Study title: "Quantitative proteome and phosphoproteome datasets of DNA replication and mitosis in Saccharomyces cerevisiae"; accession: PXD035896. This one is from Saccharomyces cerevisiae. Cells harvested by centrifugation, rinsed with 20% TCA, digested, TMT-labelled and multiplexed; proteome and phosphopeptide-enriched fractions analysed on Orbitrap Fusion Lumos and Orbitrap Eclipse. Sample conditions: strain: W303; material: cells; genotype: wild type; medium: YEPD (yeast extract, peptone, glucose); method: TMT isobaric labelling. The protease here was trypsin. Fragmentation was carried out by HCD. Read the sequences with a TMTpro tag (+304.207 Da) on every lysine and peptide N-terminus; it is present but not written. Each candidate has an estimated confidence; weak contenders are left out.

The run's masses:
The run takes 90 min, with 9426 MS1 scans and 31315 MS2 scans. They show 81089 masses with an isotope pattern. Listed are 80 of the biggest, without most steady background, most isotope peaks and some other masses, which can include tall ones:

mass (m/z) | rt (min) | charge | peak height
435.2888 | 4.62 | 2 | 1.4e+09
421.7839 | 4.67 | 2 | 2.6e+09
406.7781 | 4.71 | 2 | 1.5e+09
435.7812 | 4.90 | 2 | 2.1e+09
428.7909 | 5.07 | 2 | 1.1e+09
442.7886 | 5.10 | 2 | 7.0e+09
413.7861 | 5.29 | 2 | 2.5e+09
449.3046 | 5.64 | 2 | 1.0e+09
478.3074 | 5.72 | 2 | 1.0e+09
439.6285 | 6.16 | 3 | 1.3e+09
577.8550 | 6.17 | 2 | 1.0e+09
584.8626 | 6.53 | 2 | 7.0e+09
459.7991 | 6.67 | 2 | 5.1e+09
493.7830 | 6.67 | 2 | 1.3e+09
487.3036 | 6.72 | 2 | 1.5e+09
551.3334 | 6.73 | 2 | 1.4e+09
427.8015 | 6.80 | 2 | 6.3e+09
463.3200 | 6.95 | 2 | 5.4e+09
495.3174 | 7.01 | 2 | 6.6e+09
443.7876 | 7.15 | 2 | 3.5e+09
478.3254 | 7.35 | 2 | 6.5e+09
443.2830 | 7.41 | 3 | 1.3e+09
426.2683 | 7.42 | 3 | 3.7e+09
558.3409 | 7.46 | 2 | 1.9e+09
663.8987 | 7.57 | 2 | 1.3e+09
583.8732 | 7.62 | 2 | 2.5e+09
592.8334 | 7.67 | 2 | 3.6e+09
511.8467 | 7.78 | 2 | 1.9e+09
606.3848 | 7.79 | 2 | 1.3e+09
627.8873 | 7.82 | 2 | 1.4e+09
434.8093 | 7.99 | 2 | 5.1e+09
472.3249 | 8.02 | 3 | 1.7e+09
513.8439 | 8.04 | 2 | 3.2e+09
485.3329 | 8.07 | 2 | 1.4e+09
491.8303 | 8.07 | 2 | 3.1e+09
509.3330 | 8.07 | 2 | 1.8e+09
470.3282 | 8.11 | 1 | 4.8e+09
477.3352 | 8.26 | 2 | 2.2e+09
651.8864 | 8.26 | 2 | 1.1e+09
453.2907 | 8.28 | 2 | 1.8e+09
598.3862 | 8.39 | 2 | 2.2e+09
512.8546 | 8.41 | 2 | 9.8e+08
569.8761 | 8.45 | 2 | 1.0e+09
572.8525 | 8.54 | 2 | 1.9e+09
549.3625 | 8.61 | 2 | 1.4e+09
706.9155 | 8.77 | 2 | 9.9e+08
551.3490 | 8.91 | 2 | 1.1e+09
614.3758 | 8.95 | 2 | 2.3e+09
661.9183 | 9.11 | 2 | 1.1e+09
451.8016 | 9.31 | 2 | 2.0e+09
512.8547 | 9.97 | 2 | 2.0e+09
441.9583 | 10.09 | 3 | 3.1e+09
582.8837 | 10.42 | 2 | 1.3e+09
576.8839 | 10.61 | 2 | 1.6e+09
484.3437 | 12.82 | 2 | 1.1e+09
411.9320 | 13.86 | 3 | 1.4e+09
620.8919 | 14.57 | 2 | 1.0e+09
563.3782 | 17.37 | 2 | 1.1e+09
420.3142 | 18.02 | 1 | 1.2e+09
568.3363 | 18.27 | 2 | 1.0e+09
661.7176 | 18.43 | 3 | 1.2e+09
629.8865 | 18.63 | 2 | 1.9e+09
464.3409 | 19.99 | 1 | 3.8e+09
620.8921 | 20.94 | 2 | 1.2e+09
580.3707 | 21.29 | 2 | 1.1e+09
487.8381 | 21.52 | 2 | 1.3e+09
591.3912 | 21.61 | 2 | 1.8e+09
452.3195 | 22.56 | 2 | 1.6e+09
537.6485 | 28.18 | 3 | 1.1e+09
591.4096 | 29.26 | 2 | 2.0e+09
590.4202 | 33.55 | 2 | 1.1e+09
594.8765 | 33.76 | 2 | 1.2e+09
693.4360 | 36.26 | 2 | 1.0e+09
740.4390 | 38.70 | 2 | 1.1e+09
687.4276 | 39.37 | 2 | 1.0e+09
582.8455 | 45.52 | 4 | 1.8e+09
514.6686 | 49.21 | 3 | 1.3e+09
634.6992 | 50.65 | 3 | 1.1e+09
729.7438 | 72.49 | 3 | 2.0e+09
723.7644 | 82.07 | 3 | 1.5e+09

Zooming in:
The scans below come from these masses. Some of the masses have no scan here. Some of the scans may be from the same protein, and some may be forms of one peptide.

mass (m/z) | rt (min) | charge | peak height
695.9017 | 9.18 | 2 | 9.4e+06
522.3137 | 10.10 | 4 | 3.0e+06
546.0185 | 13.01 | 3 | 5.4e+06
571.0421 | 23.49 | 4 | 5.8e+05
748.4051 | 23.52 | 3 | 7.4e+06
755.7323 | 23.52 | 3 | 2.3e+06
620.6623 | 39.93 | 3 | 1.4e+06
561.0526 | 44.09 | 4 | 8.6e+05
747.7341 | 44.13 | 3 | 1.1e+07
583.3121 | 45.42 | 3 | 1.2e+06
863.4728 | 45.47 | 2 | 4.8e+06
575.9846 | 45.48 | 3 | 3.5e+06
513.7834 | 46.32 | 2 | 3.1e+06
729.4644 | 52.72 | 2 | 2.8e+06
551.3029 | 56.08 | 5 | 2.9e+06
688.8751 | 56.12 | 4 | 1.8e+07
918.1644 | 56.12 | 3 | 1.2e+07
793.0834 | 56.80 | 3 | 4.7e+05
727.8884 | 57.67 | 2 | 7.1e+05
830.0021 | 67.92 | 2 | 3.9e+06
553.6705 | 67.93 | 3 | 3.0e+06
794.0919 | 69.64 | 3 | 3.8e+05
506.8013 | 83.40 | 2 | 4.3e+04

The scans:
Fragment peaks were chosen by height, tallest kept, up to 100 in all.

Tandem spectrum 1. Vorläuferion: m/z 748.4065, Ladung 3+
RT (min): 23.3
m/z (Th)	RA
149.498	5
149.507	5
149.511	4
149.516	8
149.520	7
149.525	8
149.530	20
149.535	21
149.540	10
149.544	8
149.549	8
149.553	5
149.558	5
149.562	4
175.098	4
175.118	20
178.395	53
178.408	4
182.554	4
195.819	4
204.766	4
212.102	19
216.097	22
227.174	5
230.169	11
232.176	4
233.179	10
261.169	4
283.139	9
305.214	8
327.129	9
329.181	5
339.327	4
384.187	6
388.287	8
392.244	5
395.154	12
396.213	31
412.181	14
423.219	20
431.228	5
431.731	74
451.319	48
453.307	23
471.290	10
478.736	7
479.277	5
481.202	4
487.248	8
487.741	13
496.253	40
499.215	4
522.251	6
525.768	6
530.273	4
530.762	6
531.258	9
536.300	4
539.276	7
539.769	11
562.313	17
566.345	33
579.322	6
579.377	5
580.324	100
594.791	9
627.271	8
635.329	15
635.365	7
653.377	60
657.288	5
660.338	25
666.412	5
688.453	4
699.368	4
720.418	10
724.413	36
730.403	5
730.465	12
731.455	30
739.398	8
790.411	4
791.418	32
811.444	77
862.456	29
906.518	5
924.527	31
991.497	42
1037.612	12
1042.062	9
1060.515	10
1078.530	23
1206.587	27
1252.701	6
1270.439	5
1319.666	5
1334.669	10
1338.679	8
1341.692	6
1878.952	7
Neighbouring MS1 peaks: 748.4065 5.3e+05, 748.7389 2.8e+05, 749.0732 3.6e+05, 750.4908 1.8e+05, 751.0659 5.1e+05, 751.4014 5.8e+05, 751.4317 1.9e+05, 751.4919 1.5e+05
Best hit: SSTPNAESQLLSASDK [very high]
Source protein: Protein EAP1 (EAP1, P36041)
Peaks accounted for: 580.32 (b3+), 811.44 (y5+), 653.38 (y3+), 451.32 (y1+), 991.50 (b7+), 724.41 (y4+), 566.35 (y2+), 791.42 (b5+), 924.53 (y6+), 862.46 (b6+), 1206.59 (b9+), 1078.53 (b8+), 216.10 (internal SQ), 212.10 (internal PN), 562.31 (b3-H2O+), 412.18 (internal PNAE), 1037.61 (y7+), 1060.52 (b8-H2O+), 283.14 (internal PNA), 305.21 (intact tag), 627.27 (internal PNAESQ), 635.37 (y3-H2O+), 384.19 (internal TPNA), 1252.70 (y9+), 329.18 (internal SQL), 392.24 (b1+), 479.28 (b2+), 227.17 (internal LL), 1319.67 (b10+), 906.52 (y6-H2O+), 499.22 (internal PNAES)

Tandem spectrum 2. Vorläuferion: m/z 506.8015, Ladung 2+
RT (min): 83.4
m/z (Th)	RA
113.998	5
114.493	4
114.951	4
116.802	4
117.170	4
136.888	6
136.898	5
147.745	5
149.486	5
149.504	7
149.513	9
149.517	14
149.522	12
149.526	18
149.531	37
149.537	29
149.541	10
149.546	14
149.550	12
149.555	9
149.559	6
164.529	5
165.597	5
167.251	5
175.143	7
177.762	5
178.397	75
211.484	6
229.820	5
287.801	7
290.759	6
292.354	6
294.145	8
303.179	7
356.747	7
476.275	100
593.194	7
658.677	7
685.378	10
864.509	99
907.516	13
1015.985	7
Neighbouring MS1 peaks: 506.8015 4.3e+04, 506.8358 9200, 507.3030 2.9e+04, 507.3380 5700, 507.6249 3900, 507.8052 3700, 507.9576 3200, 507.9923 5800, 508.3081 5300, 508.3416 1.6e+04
Best hit: not identified

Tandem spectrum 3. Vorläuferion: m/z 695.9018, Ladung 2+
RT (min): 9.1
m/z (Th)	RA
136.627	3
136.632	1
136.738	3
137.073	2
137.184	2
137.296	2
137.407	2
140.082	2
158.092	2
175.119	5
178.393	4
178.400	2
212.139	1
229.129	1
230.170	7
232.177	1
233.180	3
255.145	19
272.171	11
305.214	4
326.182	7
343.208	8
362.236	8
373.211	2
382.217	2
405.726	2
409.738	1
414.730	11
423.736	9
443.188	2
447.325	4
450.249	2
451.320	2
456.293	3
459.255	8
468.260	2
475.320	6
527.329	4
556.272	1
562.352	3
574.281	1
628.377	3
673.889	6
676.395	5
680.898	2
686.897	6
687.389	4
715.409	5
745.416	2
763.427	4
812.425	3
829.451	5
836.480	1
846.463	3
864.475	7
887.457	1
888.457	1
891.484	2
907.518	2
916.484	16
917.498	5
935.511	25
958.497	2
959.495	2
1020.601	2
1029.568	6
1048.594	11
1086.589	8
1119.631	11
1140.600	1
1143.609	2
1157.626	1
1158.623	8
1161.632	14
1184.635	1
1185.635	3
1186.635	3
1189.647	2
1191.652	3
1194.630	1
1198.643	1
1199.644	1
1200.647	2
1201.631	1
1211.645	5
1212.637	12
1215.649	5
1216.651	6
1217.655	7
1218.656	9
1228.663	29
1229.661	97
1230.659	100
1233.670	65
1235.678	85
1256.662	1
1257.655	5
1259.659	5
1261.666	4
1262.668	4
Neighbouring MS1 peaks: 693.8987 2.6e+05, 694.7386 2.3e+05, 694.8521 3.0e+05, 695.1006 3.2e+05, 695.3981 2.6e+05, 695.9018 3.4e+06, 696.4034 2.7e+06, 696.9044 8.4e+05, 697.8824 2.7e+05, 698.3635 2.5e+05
Best hit: GISNSTAIAPR [very high]
Source protein: Protein EAP1 (EAP1, P36041)
Peaks accounted for: 935.51 (b7+), 255.15 (y2-NH3+), 916.48 (y9+), 1048.59 (b8+), 272.17 (y2+), 1119.63 (b9+), 343.21 (y3+), 362.24 (b1+), 864.48 (b6+), 326.18 (y3-NH3+), 1029.57 (y10+), 475.32 (b2+), 686.90 (prec-H2O++), 829.45 (y8+), 676.40 (b4+), 715.41 (y7+), 917.50 (b7-H2O+), 175.12 (y1+), 687.39 (prec-NH3++), 527.33 (y5+), 763.43 (b5+), 447.33 (a2+), 305.21 (intact tag), 562.35 (b3+), 846.46 (b6-H2O+), 628.38 (y6+), 456.29 (y4+), 812.43 (y8-NH3+), 907.52 (a7+), 745.42 (b5-H2O+), 158.09 (y1-NH3+), 1020.60 (a8+), 836.48 (a6+)

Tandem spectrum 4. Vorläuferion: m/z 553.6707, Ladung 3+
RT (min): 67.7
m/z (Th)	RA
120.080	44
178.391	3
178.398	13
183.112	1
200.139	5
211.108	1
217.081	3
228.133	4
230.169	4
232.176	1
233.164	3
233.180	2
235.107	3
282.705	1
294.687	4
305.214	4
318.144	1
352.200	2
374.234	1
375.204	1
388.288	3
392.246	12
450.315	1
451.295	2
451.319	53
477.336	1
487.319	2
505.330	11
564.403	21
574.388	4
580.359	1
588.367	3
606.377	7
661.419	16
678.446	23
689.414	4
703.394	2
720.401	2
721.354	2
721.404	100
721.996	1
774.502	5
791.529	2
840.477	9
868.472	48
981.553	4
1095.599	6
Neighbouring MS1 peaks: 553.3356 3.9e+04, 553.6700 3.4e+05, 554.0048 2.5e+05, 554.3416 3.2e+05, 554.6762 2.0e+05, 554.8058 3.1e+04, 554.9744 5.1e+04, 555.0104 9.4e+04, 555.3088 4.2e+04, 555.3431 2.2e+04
Best hit: SITDFLNLK [very high]
Source protein: Protein EAP1 (EAP1, P36041)
Peaks accounted for: 721.40 (b4+), 451.32 (y1+), 868.47 (b5+), 120.08 (immonium F), 678.45 (y3+), 564.40 (y2+), 661.42 (y3-NH3+), 392.25 (b1+), 505.33 (b2+), 840.48 (a5+), 606.38 (b3+), 1095.60 (b7+), 200.14 (internal LN-CO), 774.50 (y4-NH3+), 305.21 (intact tag), 981.55 (b6+), 228.13 (internal LN), 588.37 (b3-H2O+), 217.08 (internal TD), 791.53 (y4+), 703.39 (b4-H2O+), 487.32 (b2-H2O+), 375.20 (internal FLN), 477.34 (a2+), 282.71 (y2++)

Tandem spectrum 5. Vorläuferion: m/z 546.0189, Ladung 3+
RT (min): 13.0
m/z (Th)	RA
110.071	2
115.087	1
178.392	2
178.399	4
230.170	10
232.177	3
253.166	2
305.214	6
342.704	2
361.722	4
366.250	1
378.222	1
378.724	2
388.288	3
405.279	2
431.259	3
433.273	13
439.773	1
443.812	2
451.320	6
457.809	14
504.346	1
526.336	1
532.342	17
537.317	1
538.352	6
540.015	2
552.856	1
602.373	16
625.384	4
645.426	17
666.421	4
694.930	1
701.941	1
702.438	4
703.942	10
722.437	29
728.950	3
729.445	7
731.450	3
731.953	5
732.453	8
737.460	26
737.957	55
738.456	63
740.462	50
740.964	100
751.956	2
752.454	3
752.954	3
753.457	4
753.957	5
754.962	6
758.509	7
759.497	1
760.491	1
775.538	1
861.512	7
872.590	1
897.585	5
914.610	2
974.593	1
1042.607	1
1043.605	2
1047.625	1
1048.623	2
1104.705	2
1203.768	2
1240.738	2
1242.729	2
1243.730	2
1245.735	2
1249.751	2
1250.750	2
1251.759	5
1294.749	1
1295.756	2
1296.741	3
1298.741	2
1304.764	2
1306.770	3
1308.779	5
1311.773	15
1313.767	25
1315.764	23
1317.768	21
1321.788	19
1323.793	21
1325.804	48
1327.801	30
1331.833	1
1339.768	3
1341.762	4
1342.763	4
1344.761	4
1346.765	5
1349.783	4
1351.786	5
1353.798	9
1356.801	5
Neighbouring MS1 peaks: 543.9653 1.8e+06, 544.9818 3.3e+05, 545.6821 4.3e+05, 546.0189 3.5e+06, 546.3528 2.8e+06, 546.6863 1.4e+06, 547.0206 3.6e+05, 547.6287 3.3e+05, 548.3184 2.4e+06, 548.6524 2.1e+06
Best hit: QVLIRPSSK [low]; else QVLLRPSSK [low]
The sequence fits with Ile and with Leu.
Source protein: Small ribosomal subunit protein uS8A (RPS22A, P0C0W1) (or a close relative)
Peaks accounted for (top candidate): 722.44 (y4+), 645.43 (b3+), 532.34 (b2+), 457.81 (b5++), 433.27 (b1+), 861.51 (y5-NH3+), 758.51 (b4+), 538.35 (y2+), 451.32 (y1+), 305.21 (intact tag), 897.59 (b5-NH3+), 625.38 (y3+), 361.72 (y4++), 431.26 (y5-NH3++), 1203.77 (y8+), 540.02 (prec-H2O+++), 1104.71 (y7+), 405.28 (a1+), 914.61 (b5+), 552.86 (y7++), 504.35 (a2+), 439.77 (y5++), 974.59 (y6-NH3+)

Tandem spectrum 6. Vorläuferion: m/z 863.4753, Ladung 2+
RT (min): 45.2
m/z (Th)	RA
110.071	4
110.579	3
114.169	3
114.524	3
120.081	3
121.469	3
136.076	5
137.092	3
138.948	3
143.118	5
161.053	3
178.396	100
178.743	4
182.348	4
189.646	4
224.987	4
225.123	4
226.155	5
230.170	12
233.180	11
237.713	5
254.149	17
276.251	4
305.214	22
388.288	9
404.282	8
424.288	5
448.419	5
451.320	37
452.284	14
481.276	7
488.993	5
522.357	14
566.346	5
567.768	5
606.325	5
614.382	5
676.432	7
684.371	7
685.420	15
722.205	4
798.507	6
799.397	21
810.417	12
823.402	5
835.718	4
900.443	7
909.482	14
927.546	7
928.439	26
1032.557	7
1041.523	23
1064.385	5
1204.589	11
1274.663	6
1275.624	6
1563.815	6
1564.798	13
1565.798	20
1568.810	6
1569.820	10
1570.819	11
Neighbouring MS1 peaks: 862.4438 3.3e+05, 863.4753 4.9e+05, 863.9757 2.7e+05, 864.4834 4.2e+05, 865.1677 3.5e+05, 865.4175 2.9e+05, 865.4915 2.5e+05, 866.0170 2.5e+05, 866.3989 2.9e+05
Best hit: FTMDELYAK [very high]
Source protein: Peptidyl-tRNA hydrolase 2 (PTH2, P34222)
Peaks accounted for: 451.32 (y1+), 928.44 (b5+), 1041.52 (b6+), 305.21 (intact tag), 799.40 (b4+), 685.42 (y3+), 522.36 (y2+), 452.28 (b1+), 1204.59 (b7+), 927.55 (y5+), 900.44 (a5+), 684.37 (b3+), 798.51 (y4+), 1275.62 (b8+), 1274.66 (y8+), 424.29 (a1+), 136.08 (immonium Y), 120.08 (immonium F)

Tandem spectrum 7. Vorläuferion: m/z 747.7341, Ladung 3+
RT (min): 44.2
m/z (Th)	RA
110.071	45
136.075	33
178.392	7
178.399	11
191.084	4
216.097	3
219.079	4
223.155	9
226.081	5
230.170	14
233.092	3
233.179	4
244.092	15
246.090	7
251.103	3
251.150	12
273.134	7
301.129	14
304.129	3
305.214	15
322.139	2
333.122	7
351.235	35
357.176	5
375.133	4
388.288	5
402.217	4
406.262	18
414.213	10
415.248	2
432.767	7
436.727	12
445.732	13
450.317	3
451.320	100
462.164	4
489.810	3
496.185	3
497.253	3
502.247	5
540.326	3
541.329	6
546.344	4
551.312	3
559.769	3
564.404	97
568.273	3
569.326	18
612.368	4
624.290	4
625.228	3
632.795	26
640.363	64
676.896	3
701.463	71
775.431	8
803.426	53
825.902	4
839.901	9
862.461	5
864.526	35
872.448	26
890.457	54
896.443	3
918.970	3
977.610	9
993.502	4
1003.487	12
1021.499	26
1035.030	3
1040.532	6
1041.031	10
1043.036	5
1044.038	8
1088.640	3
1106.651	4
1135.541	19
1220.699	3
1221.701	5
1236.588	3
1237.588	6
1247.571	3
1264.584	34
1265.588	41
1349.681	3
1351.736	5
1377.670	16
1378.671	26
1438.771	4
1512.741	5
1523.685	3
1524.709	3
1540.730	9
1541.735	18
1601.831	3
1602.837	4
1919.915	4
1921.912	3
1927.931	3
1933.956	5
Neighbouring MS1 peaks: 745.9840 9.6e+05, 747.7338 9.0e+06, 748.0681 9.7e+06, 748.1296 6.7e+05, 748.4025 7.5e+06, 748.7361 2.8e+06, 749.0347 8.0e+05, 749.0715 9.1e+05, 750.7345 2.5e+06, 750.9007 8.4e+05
Best hit: TYAYSMNELYHLK [very high]
Source protein: Protein EAP1 (EAP1, P36041)
Peaks accounted for: 451.32 (y1+), 564.40 (y2+), 701.46 (y3+), 640.36 (b3+), 890.46 (b5+), 803.43 (b4+), 110.07 (immonium H), 1265.59 (b8+ isotope), 351.24 (y3++), 864.53 (y4+), 1264.58 (b8+), 136.08 (immonium Y), 872.45 (b5-H2O+), 1378.67 (b9+ isotope), 1021.50 (b6+), 1135.54 (b7+), 569.33 (b2+), 406.26 (b1+), 1377.67 (b9+), 244.09 (internal NE), 305.21 (intact tag), 301.13 (internal YH), 1003.49 (b6-H2O+), 251.15 (internal HL), 414.21 (internal LYH), 1540.73 (b10+), 977.61 (y5+), 223.16 (internal HL-CO), 775.43 (a4+), 333.12 (internal SMN), 273.13 (internal YH-CO), 246.09 (internal MN), 432.77 (y4++), 541.33 (a2+), 357.18 (internal NEL), 226.08 (internal NE-H2O), 1351.74 (y8+), 1512.74 (a10+), 862.46 (a5+), 1602.84 (y10+ isotope), 462.16 (internal SMNE), 993.50 (a6+), 1438.77 (y9+), 219.08 (internal SM), 375.13 (internal MNE), 612.37 (a3+), 191.08 (internal SM-CO), 1106.65 (y6+), 1236.59 (a8+), 1088.64 (y6-H2O+), 216.10 (internal NE-CO), 1220.70 (y7+), 233.09 (internal YS-H2O), 304.13 (internal AYS-H2O), 251.10 (internal YS), 496.19 (internal YSMN), 1349.68 (a9+), 1601.83 (y10+), 551.31 (b2-H2O+), 322.14 (internal AYS)

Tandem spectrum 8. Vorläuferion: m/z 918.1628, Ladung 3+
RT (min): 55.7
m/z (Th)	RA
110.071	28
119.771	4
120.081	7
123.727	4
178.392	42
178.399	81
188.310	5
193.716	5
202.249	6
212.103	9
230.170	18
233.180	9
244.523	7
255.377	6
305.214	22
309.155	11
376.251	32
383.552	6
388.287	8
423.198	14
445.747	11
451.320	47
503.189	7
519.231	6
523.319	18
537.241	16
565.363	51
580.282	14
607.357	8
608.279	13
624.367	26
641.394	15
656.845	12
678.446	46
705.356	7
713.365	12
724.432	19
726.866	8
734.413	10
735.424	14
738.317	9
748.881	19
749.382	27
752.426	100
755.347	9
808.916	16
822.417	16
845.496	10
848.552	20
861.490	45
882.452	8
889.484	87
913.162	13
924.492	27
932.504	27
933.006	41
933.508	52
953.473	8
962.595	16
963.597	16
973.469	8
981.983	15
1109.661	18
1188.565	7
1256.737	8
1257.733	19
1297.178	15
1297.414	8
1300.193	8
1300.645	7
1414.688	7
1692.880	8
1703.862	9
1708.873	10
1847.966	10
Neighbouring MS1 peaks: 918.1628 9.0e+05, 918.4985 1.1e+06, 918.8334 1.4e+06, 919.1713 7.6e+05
Best hit: AFTQHPPNNNAFFNGLLNK [very high]
Source protein: Protein EAP1 (EAP1, P36041)
Peaks accounted for: 752.43 (b4+), 889.48 (b5+), 933.51 (y14++ 2nd isotope), 565.36 (y2+), 451.32 (y1+), 678.45 (y3+), 861.49 (a5+), 933.01 (y14++ isotope), 376.25 (b1+), 110.07 (immonium H), 932.50 (y14++), 749.38 (b11++ isotope), 624.37 (b3+), 305.21 (intact tag), 848.55 (y5+), 748.88 (b11++), 724.43 (a4+), 1109.66 (y7+), 523.32 (b2+), 963.60 (y6+ isotope), 962.60 (y6+), 537.24 (internal PPNNN), 822.42 (b12++), 423.20 (internal PPNN), 608.28 (internal PPNNNA), 713.37 (b10++), 309.16 (internal PPN), 734.41 (b4-H2O+), 212.10 (internal PN), 1256.74 (y8+), 120.08 (immonium F)

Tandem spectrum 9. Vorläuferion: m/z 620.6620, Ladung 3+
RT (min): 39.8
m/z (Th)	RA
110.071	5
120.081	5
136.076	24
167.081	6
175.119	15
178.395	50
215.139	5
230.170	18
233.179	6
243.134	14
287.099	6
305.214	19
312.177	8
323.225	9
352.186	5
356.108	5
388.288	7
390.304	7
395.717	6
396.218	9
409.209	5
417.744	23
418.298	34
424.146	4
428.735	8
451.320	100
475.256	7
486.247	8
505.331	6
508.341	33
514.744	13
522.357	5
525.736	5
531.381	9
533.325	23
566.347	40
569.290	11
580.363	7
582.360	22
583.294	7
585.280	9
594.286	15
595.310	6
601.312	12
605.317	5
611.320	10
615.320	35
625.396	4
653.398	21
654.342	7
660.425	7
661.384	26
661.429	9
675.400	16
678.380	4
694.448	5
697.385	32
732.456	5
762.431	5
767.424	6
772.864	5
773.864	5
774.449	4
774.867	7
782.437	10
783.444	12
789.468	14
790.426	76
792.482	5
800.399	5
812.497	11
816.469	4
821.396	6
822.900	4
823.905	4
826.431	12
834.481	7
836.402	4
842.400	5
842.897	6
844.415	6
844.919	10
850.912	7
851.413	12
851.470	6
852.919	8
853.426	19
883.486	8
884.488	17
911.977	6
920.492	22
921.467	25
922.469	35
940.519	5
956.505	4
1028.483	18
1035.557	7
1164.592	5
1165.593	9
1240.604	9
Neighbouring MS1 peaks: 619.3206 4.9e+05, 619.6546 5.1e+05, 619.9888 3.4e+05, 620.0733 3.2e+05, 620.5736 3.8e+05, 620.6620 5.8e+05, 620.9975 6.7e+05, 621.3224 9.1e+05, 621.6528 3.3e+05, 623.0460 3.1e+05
Best hit: IDQEMLEMDK [very high]
Source protein: Protein EAP1 (EAP1, P36041)
Peaks accounted for: 451.32 (y1+), 790.43 (b4+), 566.35 (y2+), 418.30 (b1+), 697.39 (y3+), 661.38 (b3+), 921.47 (b5+), 533.33 (b2+), 305.21 (intact tag), 826.43 (y4+), 390.30 (a1+), 505.33 (a2+), 762.43 (a4+)

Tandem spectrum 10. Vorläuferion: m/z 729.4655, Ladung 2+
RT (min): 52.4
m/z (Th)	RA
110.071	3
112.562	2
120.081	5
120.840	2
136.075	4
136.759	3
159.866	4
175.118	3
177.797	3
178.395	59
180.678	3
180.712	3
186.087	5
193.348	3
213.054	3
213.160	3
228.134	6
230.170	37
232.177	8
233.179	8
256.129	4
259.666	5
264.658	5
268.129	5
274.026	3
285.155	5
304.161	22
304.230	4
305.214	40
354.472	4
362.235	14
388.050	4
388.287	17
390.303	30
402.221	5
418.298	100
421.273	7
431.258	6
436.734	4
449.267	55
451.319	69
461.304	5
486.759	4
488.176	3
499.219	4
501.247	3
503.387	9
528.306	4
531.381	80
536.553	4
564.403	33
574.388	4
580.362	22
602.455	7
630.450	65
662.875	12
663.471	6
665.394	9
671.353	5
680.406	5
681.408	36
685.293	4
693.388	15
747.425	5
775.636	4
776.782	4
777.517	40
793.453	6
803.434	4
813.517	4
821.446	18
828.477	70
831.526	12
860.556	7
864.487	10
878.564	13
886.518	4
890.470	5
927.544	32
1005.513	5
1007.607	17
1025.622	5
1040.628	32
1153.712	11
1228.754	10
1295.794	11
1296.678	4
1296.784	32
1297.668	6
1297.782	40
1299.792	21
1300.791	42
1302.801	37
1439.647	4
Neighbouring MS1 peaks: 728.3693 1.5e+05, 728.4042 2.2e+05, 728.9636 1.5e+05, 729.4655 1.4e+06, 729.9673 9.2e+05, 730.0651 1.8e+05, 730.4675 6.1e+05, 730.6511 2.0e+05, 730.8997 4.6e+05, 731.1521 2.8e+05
Best hit: LLVFTEK [very high]
Source protein: Protein HGH1 (HGH1, P48362)
Peaks accounted for: 418.30 (b1+), 531.38 (b2+), 828.48 (y4+), 451.32 (y1+), 630.45 (b3+), 305.21 (intact tag), 777.52 (b4+), 681.41 (y3+), 927.54 (y5+), 1040.63 (y6+), 390.30 (a1+), 580.36 (y2+), 1007.61 (b6+), 878.56 (b5+), 503.39 (a2+), 860.56 (b5-H2O+), 602.46 (a3+), 120.08 (immonium F), 213.16 (internal LV)

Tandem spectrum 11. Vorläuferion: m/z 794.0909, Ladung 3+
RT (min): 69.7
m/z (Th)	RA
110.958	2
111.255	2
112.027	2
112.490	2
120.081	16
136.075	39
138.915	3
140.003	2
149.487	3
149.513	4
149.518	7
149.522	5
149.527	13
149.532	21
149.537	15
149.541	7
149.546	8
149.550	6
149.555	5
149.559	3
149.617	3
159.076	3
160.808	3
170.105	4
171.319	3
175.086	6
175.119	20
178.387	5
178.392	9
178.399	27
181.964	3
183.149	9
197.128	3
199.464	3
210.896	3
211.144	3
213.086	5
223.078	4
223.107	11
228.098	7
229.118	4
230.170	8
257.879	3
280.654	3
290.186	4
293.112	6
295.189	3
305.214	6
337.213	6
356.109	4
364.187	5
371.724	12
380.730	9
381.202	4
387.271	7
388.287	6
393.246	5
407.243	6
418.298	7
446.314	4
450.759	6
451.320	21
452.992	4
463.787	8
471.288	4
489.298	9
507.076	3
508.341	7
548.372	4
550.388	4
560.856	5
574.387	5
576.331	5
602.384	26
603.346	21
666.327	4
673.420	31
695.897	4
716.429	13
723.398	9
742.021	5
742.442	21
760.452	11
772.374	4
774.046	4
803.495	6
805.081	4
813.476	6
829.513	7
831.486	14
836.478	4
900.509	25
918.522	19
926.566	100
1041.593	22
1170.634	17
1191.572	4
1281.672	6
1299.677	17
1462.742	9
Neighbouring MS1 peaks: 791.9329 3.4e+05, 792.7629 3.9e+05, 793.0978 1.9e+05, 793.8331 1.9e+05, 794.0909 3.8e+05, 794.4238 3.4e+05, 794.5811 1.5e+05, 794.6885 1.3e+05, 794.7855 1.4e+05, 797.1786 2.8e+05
Best hit: PSLASASYEEDPLISELVR [very high]
Source protein: Protein EAP1 (EAP1, P36041)
Peaks accounted for: 926.57 (y8+), 136.08 (immonium Y), 673.42 (b4+), 602.38 (b3+), 900.51 (b7-H2O+), 1041.59 (y9+), 742.44 (b5-H2O+), 603.35 (y5+), 175.12 (y1+), 918.52 (b7+), 1170.63 (y10+), 1299.68 (y11+), 831.49 (b6+), 716.43 (y6+), 760.45 (b5+), 489.30 (b2+), 183.15 (internal PL-CO), 1462.74 (y12+), 463.79 (y8++), 387.27 (y3+), 829.51 (y7+), 1281.67 (y11-H2O+), 293.11 (internal YE), 305.21 (intact tag), 803.50 (a6+), 813.48 (b6-H2O+), 213.09 (internal DP), 574.39 (a3+), 471.29 (b2-H2O+), 159.08 (internal AS), 211.14 (internal PL)

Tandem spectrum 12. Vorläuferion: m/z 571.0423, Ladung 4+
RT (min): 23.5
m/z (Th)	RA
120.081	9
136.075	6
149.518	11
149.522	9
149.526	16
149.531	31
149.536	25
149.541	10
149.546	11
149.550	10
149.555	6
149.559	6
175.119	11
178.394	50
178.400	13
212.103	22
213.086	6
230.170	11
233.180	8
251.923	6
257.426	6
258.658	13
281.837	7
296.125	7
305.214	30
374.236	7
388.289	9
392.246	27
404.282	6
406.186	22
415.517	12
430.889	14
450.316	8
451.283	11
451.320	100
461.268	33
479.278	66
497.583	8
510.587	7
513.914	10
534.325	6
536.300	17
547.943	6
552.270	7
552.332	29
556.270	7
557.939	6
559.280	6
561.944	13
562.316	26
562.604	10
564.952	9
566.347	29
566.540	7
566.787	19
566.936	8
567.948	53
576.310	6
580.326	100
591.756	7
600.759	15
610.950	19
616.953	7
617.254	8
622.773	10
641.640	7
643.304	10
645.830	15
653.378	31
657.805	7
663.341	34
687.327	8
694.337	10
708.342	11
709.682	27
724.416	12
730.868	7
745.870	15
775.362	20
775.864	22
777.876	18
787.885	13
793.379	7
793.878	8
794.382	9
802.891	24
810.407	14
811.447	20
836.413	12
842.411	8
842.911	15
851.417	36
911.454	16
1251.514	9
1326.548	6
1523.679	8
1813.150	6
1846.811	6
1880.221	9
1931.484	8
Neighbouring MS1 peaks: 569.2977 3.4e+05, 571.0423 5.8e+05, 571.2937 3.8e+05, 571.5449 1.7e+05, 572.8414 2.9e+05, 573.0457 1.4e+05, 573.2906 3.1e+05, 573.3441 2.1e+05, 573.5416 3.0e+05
Against scan 1, the neutral mass is about 37.94 Da heavier. Shared peaks include that scan's b1+, b2+, b3+, y1+, y2+, y3+, y4+ and y5+.
Best hit: SSTPNAESQLLSASDK plus a calcium ion in place of two protons (+37.947 Da), site not determined [high]
Source protein: Protein EAP1 (EAP1, P36041)
Peaks accounted for: 451.32 (y1+), 580.33 (b3+), 479.28 (b2+), 851.42 (y13++), 461.27 (b2-H2O+), 653.38 (y3+), 305.21 (intact tag), 552.33 (a3+), 566.35 (y2+), 392.25 (b1+), 562.32 (b3-H2O+), 802.89 (y12++), 811.45 (y5+), 566.79 (prec-NH3++++), 842.91 (y13-NH3++), 745.87 (y11++), 724.42 (y4+), 451.28 (a2+), 794.38 (y12-NH3++), 842.41 (y13-H2O++), 566.54 (prec-H2O++++)

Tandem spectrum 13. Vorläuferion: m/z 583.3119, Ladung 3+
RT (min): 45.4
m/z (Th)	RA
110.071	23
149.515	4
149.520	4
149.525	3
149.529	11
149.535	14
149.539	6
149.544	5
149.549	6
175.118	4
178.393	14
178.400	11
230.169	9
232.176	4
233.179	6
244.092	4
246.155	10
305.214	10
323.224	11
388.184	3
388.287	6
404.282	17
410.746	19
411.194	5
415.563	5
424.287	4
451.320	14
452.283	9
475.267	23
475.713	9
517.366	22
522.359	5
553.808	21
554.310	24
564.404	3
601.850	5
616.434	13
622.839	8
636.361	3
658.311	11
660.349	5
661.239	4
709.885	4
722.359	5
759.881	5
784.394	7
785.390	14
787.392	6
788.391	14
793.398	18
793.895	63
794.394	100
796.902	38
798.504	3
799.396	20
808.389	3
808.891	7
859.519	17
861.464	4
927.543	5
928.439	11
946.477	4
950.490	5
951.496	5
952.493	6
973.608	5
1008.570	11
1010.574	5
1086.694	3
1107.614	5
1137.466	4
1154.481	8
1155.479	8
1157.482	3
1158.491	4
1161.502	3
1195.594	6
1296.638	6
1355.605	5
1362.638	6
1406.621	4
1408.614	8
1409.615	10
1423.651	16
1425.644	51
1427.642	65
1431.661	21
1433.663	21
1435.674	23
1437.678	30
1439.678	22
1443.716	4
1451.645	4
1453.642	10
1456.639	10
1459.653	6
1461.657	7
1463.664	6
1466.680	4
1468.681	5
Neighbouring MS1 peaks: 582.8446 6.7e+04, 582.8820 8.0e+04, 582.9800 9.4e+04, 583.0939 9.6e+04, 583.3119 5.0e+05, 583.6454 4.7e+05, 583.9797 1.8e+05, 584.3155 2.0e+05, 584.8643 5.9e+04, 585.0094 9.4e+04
Best hit: no peptide assigned

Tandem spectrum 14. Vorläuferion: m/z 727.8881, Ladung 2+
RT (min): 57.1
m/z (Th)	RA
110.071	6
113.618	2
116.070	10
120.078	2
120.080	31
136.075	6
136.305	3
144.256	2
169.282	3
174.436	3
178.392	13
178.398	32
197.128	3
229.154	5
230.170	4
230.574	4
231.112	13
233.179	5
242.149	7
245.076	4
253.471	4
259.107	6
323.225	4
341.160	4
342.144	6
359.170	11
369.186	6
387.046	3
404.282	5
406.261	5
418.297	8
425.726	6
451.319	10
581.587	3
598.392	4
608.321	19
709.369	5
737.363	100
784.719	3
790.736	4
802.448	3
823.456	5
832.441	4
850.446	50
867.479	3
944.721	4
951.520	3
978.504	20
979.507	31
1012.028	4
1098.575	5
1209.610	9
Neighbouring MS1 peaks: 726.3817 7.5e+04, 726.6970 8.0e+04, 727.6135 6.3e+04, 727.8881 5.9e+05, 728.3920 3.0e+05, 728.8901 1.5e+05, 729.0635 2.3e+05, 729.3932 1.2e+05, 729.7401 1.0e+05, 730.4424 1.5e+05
Best hit: TSDELQFTLP [high]
Source protein: Suppressor protein MPT5 (MPT5, P39016)
Peaks accounted for: 737.36 (b4+), 850.45 (b5+), 120.08 (immonium F), 978.50 (b6+), 608.32 (b3+), 116.07 (y1+), 242.15 (internal LQ), 229.15 (y2+), 406.26 (b1+), 709.37 (a4+), 245.08 (internal DE), 832.44 (b5-H2O+)

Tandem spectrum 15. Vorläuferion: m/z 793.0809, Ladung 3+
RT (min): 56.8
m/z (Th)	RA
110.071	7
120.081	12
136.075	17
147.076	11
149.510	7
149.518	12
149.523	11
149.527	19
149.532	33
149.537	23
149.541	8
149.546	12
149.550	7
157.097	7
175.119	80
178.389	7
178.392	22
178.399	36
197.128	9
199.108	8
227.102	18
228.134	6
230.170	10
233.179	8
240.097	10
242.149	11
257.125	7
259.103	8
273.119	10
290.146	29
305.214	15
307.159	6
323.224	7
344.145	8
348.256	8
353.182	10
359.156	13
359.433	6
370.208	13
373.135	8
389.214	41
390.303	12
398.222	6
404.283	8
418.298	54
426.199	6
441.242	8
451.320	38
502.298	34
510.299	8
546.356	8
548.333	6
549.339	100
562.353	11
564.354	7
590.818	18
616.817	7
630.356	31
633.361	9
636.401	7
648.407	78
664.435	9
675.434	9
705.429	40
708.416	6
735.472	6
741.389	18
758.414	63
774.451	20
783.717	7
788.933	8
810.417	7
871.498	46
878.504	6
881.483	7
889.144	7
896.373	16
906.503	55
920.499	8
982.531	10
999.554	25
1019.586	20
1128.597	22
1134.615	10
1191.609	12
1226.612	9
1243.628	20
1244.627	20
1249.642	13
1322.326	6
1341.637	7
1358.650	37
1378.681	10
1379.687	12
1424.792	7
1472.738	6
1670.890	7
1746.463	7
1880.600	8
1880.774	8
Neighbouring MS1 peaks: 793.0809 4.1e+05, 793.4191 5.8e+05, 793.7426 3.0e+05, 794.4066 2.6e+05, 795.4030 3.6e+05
Best hit: IMVGSNLDDEQLQQIVDR [very high]
Source protein: Calcineurin subunit B (CNB1, P25296)
Peaks accounted for: 549.34 (b2+), 175.12 (y1+), 648.41 (b3+), 758.41 (y6+), 906.50 (b6+), 418.30 (b1+), 871.50 (y7+), 389.21 (y3+), 705.43 (b4+), 1358.65 (y11+), 502.30 (y4+), 630.36 (y5+), 290.15 (y2+), 999.55 (y8+), 1128.60 (y9+), 1244.63 (y10+ isotope), 1019.59 (b7+), 774.45 (b5-H2O+), 1243.63 (y10+), 741.39 (y6-NH3+), 305.21 (intact tag), 370.21 (internal QLQ), 1249.64 (b9+), 390.30 (a1+), 1379.69 (b10+ isotope), 242.15 (internal QL), 273.12 (y2-NH3+), 1378.68 (b10+), 982.53 (y8-NH3+), 1134.62 (b8+), 344.15 (internal LDD), 373.14 (internal DEQ), 259.10 (internal GSN), 1341.64 (y11-NH3+), 157.10 (internal VG), 257.13 (internal QQ), 228.13 (internal NL), 878.50 (a6+)

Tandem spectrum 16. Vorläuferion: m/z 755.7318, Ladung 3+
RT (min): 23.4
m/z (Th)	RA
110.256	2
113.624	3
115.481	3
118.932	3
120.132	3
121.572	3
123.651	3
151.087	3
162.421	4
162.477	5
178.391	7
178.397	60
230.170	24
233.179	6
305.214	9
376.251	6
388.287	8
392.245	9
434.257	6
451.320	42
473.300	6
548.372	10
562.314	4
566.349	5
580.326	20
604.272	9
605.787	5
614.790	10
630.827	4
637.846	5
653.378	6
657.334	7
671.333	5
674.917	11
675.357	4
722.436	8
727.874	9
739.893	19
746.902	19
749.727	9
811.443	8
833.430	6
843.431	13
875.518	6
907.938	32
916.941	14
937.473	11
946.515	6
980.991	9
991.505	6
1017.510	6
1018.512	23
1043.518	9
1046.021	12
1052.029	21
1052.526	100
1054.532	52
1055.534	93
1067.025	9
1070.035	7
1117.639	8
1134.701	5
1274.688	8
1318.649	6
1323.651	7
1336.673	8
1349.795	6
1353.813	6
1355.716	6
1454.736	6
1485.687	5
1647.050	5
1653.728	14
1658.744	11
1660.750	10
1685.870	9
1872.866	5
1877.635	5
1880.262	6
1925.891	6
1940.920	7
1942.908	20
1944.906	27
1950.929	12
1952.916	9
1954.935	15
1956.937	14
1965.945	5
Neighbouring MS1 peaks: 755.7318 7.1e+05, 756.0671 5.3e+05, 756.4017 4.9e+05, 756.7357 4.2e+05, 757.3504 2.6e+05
Best hit: unidentified

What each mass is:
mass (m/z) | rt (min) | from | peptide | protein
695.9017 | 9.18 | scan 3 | GISNSTAIAPR | EAP1
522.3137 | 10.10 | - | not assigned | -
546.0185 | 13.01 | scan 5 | QVLIRPSSK (I or L uncertain) | RPS22A (or a close relative)
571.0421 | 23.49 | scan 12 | SSTPNAESQLLSASDK with a calcium ion in place of two protons (+37.947 Da) (unlocalised) | EAP1
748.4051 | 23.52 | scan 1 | SSTPNAESQLLSASDK | EAP1
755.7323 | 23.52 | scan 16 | not assigned | -
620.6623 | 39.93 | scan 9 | IDQEMLEMDK | EAP1
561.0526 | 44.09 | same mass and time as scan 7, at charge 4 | TYAYSMNELYHLK | EAP1
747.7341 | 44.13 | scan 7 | TYAYSMNELYHLK | EAP1
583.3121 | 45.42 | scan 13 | not assigned | -
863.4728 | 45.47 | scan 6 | FTMDELYAK | PTH2
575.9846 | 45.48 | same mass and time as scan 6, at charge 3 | FTMDELYAK | PTH2
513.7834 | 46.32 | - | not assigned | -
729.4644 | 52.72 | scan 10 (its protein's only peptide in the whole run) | LLVFTEK | HGH1 (rests on one peptide)
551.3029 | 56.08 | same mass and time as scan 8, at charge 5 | AFTQHPPNNNAFFNGLLNK | EAP1
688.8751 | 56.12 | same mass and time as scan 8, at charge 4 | AFTQHPPNNNAFFNGLLNK | EAP1
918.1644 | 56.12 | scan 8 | AFTQHPPNNNAFFNGLLNK | EAP1
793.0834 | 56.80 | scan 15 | IMVGSNLDDEQLQQIVDR | CNB1
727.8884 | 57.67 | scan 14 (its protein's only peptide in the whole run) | TSDELQFTLP | MPT5 (rests on one peptide)
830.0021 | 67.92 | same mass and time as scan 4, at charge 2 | SITDFLNLK | EAP1
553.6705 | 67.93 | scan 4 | SITDFLNLK | EAP1
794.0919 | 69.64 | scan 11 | PSLASASYEEDPLISELVR | EAP1
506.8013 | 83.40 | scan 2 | not assigned | -

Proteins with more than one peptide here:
- Scans 1, 3, 4, 7, 8, 9, 11 and 12: 7 peptides of Protein EAP1 (EAP1, P36041). These scans cover residues 106-137, 207-216, 251-261, 282-290, 389-404 and 426-444 of its 632 residues.